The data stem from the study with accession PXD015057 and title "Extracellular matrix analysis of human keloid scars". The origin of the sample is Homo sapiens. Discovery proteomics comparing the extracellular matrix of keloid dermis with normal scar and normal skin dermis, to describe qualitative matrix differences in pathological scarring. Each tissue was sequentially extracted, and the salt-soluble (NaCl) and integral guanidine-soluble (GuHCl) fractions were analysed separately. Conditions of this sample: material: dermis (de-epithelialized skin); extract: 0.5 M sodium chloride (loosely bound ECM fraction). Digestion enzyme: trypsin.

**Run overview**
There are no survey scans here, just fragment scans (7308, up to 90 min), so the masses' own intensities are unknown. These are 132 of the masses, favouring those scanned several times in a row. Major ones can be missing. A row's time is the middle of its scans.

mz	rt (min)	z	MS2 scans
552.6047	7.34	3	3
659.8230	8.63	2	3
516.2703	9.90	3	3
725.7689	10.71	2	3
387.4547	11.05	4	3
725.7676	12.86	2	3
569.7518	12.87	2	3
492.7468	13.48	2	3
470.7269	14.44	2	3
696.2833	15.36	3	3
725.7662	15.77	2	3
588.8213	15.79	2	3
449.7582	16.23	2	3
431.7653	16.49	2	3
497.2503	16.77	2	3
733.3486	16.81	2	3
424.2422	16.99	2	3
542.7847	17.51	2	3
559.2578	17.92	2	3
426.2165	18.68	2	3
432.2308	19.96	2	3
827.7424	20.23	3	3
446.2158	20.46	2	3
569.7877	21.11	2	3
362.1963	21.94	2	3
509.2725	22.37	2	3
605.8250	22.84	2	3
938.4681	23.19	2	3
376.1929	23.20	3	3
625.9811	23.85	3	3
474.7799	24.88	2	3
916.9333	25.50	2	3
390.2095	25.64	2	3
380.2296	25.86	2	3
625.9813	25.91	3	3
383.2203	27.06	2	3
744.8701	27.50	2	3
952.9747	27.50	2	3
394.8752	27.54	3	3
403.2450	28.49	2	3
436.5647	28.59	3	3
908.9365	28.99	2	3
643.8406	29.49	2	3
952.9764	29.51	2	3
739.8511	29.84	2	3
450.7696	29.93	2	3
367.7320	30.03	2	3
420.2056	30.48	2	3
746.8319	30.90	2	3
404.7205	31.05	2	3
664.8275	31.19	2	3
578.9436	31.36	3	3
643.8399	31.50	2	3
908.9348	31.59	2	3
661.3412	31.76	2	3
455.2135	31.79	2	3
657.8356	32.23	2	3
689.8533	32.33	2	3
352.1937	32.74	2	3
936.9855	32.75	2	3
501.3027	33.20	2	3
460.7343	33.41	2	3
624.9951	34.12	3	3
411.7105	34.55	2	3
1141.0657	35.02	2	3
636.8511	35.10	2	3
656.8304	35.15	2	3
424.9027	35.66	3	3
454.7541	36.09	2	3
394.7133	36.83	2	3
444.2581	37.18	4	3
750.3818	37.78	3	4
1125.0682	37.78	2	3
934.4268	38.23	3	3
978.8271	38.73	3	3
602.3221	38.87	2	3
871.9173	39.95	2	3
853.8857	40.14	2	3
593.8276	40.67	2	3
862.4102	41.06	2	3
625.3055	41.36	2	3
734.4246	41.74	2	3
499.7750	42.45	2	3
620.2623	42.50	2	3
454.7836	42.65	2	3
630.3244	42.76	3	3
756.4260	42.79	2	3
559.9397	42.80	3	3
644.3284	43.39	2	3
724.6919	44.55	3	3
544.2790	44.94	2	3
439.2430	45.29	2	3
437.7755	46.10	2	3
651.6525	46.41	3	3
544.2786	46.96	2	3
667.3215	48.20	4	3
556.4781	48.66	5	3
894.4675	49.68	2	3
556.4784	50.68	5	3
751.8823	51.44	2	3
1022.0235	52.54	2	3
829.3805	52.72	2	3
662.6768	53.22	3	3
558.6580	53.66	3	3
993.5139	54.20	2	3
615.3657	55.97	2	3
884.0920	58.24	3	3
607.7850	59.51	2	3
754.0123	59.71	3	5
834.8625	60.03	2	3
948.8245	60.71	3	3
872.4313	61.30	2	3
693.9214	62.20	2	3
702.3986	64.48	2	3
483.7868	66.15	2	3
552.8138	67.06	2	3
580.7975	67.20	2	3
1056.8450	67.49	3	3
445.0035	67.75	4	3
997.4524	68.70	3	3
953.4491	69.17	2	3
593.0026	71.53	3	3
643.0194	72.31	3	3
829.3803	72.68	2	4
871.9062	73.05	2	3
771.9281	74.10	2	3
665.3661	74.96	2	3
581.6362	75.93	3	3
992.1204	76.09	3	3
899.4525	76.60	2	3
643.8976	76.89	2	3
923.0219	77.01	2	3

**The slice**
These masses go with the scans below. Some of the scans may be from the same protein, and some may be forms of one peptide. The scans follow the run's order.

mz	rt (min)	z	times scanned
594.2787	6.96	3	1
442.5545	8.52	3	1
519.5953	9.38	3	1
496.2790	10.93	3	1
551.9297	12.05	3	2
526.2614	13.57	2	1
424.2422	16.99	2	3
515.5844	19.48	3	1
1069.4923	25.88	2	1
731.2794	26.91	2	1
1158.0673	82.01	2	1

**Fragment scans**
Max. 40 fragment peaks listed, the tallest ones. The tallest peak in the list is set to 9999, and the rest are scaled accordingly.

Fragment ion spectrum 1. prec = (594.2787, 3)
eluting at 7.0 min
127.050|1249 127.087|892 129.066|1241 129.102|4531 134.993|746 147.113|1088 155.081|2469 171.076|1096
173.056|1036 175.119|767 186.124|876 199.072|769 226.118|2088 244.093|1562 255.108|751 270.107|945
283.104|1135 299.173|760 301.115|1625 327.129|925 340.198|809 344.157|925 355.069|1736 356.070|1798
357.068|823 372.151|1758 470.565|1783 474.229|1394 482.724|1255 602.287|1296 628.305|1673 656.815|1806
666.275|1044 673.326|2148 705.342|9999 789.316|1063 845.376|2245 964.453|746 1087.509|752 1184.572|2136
Suggested sequence: GDAGAPGAPGGKGDAGAP(+15.99)GER, 0.75
From: Collagen alpha-1(III) chain (COL3A1, P02461), if the peptide is right
Assigned peaks: y1 at 175.119, y4 at 474.229, y6 at 602.287, y7 at 673.326, y9 at 845.376, y12 at 1087.509, y13 at 1184.572, y14^2+ at 628.305, y15^2+ at 656.815, y16^2+ at 705.342, b2 at 173.056, b3 at 244.093, b4 at 301.115, b5 at 372.151, y3-17 at 344.157, b4-18 at 283.104, int. PG-28 at 127.087, int. AG at 129.066, int. PG at 155.081, int. P(+15.99)G at 171.076, int. GK at 186.124, int. GAP at 226.118, int. PGGK at 340.198

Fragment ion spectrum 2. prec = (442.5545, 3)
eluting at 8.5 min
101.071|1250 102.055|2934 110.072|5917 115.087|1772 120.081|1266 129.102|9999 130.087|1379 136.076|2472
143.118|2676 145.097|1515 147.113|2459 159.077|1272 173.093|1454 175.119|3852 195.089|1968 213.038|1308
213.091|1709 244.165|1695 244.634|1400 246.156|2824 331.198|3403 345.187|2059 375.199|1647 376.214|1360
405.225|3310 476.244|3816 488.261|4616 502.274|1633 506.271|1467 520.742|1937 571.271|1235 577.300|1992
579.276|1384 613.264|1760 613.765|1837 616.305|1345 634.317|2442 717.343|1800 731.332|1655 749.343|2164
Suggested sequence: HGPLTADGTTEAR, 0.99
From: Tenascin-X (TNXB, P22105)
Assigned peaks: y1 at 175.119, y2 at 246.156, y3 at 375.199, y4 at 476.244, y6 at 634.317, b2 at 195.089, b4 at 405.225, b5 at 506.271, b6 at 577.300, y6-18 at 616.305, y7-18 at 731.332, b5-18 at 488.261, b5-18^2+ at 244.634, int. TA-28 at 145.097, int. GT at 159.077, int. TA at 173.093, imm. E at 102.055, imm. H at 110.072

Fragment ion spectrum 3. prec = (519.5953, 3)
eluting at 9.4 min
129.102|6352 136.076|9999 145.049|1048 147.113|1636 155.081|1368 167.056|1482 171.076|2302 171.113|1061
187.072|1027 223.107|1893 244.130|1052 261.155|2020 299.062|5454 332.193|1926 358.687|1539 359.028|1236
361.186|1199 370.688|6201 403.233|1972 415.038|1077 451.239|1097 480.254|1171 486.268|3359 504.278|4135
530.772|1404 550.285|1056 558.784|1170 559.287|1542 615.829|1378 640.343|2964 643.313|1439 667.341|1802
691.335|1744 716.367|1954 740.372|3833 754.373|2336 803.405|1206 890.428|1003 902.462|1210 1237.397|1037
Suggested sequence: KTGQAPGYSYTAANK, 0.99
From: Cytochrome c (CYCS, P99999)
Assigned peaks: y1 at 147.113, y2 at 261.155, y3 at 332.193, y4 at 403.233, y5 at 504.278, y6 at 667.341, y7 at 754.373, b5 at 486.268, b7 at 640.343, b8 at 803.405, y1-18 at 129.102, y2-17 at 244.130, imm. Y at 136.076

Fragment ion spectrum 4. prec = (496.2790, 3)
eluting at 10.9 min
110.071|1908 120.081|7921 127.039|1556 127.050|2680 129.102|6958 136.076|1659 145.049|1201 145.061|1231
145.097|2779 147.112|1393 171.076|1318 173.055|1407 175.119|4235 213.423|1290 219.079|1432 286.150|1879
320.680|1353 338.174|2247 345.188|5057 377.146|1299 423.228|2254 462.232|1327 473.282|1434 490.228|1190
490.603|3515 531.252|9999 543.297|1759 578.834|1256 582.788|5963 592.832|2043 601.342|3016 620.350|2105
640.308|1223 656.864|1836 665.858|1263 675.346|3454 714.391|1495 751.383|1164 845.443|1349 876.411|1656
Suggested sequence: REPTRQVFAVQR, 0.99
From: Neutrophil elastase (ELANE, P08246)
Assigned peaks: y1 at 175.119, y4 at 473.282, y5 at 620.350, y10^2+ at 601.342, y11^2+ at 665.858, b2 at 286.150, b5^2+ at 320.680, b9^2+ at 543.297, b10^2+ at 592.832, b11^2+ at 656.864, b6-17 at 751.383, precursor-17^3+ at 490.603, imm. F at 120.081

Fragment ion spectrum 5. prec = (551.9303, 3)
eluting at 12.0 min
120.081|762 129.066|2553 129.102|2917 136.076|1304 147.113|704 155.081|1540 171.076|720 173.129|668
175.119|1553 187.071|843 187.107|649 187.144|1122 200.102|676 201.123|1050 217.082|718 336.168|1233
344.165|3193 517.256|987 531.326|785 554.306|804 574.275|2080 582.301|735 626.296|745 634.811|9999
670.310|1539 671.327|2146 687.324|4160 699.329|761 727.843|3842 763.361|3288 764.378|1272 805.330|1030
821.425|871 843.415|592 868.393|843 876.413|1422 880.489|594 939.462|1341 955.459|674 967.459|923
Suggested sequence: GAAGEPGRDGVP(+15.99)GGPGMR, 0.85; GAAGEPGRDGVPGGPGM(+15.99)R, 0.15
From: Collagen alpha-1(III) chain (COL3A1, P02461)
Assigned peaks for the first candidate: y1 at 175.119, y5 at 517.256, y6 at 574.275, y7 at 687.324, y7^2+ at 344.165, y9 at 843.415, y13^2+ at 634.811, y14^2+ at 699.329, y15^2+ at 727.843, y16^2+ at 763.361, b2 at 129.066, b3 at 200.102, b10 at 868.393, b11 at 967.459, y13-17^2+ at 626.296, a11 at 939.462, int. PG at 155.081, int. P(+15.99)G at 171.076, int. GE at 187.071, int. PGRDGV at 582.301

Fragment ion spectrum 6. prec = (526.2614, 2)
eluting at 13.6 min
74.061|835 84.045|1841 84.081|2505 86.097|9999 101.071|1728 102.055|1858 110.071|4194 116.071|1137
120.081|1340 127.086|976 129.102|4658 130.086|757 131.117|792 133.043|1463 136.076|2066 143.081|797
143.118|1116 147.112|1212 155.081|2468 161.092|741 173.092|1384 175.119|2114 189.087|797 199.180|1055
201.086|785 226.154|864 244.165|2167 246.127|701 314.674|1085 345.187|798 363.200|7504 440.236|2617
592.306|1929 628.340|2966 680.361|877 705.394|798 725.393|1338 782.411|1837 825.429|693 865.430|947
Suggested sequence: GDPGPP(+15.99)GIP(+15.99)GR, 0.70
From: Collagen alpha-1(III) chain (COL3A1, P02461), if the peptide is right
Assigned peaks: y1 at 175.119, y3 at 345.187, y6 at 628.340, y6^2+ at 314.674, y7 at 725.393, y7^2+ at 363.200, y8 at 782.411, y9^2+ at 440.236, imm. L/I at 86.097

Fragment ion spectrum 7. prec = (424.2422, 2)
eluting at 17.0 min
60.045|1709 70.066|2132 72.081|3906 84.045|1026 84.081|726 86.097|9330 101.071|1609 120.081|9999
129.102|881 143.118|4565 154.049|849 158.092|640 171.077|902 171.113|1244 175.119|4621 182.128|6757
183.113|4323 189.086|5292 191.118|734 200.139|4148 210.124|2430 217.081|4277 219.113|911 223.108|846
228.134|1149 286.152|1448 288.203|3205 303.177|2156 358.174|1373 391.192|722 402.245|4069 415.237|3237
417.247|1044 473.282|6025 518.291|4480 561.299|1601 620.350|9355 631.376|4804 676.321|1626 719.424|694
Against scan 4, this peptide measures about 639.35 Da lighter. The peaks in common include that scan's y1, y4 and y5.
Suggested sequence: QVFAVQR, 0.99
From: Neutrophil elastase (ELANE, P08246)
Assigned peaks: y1 at 175.119, y2 at 303.177, y3 at 402.245, y4 at 473.282, y5 at 620.350, y6 at 719.424, b2 at 228.134, y1-17 at 158.092, y2-17 at 286.152, b2-18 at 210.124, b3-17 at 358.174, a1 at 101.071, a2 at 200.139, precursor-18^2+ at 415.237, int. AV-28 at 143.118, int. AV at 171.113, int. FA-28 at 191.118, int. FA at 219.113, int. VFAV at 417.247, imm. V at 72.081, imm. Q-17 at 84.045, imm. F at 120.081

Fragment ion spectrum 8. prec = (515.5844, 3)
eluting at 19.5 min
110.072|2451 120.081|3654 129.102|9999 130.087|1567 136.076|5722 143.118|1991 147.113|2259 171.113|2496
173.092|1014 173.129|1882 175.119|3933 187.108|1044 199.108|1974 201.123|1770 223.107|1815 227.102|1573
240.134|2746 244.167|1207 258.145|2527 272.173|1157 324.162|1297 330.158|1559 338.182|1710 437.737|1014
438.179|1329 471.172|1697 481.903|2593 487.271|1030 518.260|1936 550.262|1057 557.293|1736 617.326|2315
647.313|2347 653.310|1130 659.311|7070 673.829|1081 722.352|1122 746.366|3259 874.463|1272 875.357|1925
Suggested sequence: TPEEDVKEVEVDR, 0.99
From: Collagen alpha-1(XII) chain (COL12A1, Q99715)
Assigned peaks: y1 at 175.119, y4 at 518.260, y5 at 617.326, y6 at 746.366, y7 at 874.463, y7^2+ at 437.737, y8^2+ at 487.271, y11^2+ at 673.829, y12^2+ at 722.352, y12^3+ at 481.903, b2 at 199.108, a2 at 171.113, int. PEED at 471.172

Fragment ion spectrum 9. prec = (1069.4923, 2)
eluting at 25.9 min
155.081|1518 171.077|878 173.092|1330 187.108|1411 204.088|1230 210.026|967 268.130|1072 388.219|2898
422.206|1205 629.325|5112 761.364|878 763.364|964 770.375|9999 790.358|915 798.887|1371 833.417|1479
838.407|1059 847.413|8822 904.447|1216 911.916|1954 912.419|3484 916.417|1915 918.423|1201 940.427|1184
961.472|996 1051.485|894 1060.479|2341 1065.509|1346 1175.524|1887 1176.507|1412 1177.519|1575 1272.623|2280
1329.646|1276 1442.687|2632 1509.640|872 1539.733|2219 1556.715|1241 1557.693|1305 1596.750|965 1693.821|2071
Suggested sequence: GSDGQPGPP(+15.99)GPP(+15.99)GTAGFPGSP(+15.99)GAK, 0.35
From: Collagen alpha-1(III) chain (COL3A1, P02461), if the peptide is right
Assigned peaks: y4 at 388.219, y7 at 629.325, y9 at 833.417, y10 at 904.447, y14 at 1272.623, y15 at 1329.646, y16 at 1442.687, y17 at 1539.733, y17^2+ at 770.375, y18 at 1596.750, y18^2+ at 798.887, y19 at 1693.821, y19^2+ at 847.413, y17-18^2+ at 761.364, y19-18^2+ at 838.407, precursor-18^2+ at 1060.479, int. PG at 155.081, int. P(+15.99)G at 171.077, int. TA at 173.092, int. GPP(+15.99) at 268.130, int. PGPP(+15.99)G at 422.206

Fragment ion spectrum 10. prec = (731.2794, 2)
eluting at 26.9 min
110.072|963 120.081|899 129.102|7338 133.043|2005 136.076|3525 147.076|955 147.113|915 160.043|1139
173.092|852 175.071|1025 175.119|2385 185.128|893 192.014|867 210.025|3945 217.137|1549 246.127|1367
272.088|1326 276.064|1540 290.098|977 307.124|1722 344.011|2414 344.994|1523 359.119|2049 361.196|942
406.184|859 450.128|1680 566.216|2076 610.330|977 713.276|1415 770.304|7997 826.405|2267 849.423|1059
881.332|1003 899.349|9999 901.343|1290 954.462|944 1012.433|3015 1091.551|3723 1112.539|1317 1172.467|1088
Suggested sequence: SSDC(+57.02)IEGFC(+57.02)C(+57.02)AR, 0.99
From: Dickkopf-related protein 2 (DKK2, Q9UBU2)
Assigned peaks: y1 at 175.119, y3 at 406.184, y4 at 566.216, y6 at 770.304, y7 at 899.349, y8 at 1012.433, y9 at 1172.467, b2 at 175.071, b3 at 290.098, b4 at 450.128, y7-18 at 881.332, b3-18 at 272.088, a2 at 147.076, int. DC(+57.02) at 276.064, imm. F at 120.081, imm. C(cam) at 133.043

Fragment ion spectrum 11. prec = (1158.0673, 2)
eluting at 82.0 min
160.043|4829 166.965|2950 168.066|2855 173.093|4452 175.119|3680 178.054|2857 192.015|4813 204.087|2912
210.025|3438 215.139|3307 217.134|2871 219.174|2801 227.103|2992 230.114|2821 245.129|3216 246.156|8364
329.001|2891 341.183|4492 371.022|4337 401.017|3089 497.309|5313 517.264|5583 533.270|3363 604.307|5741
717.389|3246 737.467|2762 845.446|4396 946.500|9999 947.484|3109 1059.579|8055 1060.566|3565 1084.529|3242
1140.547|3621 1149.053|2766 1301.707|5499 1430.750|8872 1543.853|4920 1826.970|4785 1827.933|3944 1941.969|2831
Suggested sequence: FPEDGPELEEILTQLATADAR, 0.90
From: Dipeptidyl peptidase 3 (DPP3, Q9NY33)
Assigned peaks: y1 at 175.119, y2 at 246.156, y5 at 533.270, y6 at 604.307, y7 at 717.389, y8 at 845.446, y9 at 946.500, y10 at 1059.579, y12 at 1301.707, y13 at 1430.750, y17 at 1826.970, y18 at 1941.969, y20^2+ at 1084.529, b2 at 245.129, a2 at 217.134, int. AT at 173.093, int. LT at 215.139, int. PE at 227.103, int. TQ at 230.114

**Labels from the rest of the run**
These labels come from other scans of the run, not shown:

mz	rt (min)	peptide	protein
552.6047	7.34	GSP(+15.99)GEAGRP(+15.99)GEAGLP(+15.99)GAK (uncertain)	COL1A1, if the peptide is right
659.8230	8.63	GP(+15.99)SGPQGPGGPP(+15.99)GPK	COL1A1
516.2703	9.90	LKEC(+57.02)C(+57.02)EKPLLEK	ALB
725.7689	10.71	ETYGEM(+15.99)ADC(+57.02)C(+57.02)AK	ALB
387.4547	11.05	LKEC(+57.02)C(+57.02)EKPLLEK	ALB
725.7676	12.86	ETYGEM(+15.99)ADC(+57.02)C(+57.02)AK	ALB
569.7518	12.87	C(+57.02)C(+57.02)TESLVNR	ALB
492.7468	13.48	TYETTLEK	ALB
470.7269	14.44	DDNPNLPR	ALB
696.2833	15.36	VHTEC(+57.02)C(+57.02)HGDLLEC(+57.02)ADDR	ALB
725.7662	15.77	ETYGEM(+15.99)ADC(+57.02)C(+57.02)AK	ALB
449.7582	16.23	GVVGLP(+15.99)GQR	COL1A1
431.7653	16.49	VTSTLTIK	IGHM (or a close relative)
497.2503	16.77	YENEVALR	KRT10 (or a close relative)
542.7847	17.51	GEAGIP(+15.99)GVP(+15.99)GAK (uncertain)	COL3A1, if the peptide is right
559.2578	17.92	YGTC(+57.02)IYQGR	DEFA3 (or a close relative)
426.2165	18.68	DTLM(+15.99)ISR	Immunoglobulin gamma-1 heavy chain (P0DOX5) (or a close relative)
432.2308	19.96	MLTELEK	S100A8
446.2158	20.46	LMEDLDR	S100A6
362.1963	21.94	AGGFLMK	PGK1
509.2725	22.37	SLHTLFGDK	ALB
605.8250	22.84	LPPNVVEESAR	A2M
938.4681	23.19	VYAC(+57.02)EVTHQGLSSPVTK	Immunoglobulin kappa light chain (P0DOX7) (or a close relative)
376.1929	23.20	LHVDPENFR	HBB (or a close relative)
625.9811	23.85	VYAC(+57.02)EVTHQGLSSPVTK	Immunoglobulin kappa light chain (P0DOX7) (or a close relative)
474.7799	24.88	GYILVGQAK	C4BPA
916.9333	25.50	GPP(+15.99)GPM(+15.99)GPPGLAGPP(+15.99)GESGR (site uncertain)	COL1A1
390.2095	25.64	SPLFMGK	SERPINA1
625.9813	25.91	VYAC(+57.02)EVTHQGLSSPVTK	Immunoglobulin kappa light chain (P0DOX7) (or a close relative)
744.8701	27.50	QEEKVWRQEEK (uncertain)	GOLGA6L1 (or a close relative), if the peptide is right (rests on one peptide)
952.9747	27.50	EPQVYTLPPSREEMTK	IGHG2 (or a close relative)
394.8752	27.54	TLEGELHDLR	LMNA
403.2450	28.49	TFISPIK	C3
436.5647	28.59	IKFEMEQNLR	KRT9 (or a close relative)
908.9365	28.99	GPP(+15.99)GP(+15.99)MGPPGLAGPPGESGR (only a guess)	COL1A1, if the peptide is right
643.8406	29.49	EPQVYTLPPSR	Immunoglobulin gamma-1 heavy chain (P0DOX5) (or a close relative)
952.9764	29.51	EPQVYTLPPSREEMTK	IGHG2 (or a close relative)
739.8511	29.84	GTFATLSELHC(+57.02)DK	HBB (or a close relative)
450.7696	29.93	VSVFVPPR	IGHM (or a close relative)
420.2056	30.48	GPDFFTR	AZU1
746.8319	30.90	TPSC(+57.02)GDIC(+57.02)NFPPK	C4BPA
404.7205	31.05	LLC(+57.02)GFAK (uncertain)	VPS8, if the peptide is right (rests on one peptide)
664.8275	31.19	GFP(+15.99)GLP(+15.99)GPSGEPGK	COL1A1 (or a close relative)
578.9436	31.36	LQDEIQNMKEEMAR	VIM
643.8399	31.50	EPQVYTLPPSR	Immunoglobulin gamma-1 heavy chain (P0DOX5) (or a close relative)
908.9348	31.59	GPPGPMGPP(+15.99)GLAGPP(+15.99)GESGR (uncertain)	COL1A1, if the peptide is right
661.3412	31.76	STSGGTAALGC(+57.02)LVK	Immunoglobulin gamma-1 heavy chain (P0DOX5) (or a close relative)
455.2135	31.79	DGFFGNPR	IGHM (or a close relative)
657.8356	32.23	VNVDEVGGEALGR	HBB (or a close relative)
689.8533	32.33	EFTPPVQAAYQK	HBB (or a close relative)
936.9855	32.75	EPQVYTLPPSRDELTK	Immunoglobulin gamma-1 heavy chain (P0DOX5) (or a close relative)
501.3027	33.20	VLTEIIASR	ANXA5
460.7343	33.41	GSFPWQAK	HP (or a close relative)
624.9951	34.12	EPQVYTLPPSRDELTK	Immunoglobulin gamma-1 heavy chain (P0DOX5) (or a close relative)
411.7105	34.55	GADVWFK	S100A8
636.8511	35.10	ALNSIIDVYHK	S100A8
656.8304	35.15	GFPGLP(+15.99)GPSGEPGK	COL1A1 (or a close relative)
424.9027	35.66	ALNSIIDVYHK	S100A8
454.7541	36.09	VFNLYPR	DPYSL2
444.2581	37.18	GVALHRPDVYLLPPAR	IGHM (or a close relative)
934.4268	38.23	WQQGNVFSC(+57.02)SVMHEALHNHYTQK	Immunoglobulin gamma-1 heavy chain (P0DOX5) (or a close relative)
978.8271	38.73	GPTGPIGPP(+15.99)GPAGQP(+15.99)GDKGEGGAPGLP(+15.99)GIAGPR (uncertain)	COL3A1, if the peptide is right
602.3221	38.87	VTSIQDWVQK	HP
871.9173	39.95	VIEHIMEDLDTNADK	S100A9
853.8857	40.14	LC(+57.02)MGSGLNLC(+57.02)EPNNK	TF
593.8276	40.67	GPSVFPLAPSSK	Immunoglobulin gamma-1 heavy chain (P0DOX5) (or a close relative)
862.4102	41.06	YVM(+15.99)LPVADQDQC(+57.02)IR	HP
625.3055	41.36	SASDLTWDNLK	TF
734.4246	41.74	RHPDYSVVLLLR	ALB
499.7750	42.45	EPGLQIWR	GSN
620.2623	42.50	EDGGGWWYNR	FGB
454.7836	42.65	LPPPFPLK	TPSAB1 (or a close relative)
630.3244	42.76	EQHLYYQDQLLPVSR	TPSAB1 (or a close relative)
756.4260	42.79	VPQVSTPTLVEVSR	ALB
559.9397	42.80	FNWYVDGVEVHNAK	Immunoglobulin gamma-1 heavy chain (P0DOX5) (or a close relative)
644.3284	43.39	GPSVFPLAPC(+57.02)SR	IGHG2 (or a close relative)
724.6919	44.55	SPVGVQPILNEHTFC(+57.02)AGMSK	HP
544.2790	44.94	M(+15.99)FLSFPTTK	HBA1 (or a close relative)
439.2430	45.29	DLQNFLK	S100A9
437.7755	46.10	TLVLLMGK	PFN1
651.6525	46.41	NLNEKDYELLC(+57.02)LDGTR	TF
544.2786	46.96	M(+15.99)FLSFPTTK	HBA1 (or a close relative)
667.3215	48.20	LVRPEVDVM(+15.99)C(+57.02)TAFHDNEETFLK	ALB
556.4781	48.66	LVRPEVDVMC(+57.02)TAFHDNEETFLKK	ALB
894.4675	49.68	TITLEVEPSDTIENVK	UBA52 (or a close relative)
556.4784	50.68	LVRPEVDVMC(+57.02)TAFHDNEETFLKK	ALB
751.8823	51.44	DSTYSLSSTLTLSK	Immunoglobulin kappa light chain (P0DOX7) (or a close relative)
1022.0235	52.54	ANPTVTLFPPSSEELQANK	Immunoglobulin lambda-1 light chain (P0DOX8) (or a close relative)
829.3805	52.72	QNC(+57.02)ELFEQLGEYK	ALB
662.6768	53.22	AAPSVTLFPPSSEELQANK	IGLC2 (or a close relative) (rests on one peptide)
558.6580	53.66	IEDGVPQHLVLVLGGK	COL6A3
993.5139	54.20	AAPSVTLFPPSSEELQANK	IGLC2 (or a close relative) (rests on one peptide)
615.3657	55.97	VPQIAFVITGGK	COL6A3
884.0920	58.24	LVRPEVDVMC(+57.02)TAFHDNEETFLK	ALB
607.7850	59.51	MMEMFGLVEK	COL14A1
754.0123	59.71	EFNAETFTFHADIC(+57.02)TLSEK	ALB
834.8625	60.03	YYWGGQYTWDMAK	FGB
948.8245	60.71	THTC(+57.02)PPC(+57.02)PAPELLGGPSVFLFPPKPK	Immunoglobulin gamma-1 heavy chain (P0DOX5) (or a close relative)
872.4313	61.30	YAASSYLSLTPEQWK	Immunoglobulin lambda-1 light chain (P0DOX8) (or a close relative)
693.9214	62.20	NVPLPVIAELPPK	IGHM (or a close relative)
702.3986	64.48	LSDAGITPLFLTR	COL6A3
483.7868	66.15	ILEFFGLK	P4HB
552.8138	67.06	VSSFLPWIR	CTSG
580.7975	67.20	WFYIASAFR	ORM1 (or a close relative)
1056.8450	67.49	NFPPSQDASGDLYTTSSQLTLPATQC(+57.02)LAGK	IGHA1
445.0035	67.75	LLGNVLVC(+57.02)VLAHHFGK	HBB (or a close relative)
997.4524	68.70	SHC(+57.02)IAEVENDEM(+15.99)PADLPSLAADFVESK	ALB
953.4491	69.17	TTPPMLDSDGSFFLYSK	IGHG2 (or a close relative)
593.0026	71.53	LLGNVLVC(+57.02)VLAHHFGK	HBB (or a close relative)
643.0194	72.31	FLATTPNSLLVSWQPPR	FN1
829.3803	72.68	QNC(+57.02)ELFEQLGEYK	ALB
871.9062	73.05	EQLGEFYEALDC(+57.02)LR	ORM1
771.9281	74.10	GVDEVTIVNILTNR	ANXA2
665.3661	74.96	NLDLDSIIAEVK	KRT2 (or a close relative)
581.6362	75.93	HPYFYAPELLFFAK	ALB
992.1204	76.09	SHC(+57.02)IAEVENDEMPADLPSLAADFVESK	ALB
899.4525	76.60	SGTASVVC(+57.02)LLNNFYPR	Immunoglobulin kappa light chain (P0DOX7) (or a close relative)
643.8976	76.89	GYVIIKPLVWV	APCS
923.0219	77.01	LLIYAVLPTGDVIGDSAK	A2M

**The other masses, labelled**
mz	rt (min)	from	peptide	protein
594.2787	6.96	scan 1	GDAGAPGAPGGKGDAGAP(+15.99)GER (uncertain)	COL3A1, if the peptide is right
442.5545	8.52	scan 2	HGPLTADGTTEAR	TNXB
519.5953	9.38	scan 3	KTGQAPGYSYTAANK	CYCS
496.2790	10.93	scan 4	REPTRQVFAVQR	ELANE
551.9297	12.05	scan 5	GAAGEPGRDGVP(+15.99)GGPGMR (site uncertain)	COL3A1
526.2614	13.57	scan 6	GDPGPP(+15.99)GIP(+15.99)GR (uncertain)	COL3A1, if the peptide is right
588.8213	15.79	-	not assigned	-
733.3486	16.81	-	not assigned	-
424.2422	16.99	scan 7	QVFAVQR	ELANE
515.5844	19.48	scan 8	TPEEDVKEVEVDR	COL12A1
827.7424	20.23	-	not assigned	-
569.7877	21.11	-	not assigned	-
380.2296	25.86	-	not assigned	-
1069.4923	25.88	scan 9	GSDGQPGPP(+15.99)GPP(+15.99)GTAGFPGSP(+15.99)GAK (only a guess)	COL3A1, if the peptide is right
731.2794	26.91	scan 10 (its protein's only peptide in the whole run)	SSDC(+57.02)IEGFC(+57.02)C(+57.02)AR	DKK2 (rests on one peptide)
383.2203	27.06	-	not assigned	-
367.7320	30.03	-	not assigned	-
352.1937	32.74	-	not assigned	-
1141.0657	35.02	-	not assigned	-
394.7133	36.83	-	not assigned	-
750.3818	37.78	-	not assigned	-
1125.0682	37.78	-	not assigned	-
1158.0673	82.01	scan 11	FPEDGPELEEILTQLATADAR	DPP3

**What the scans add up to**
- Scans 4 and 7: 2 peptides of Neutrophil elastase (ELANE, P08246). These scans cover residues 92-103 of its 267 residues.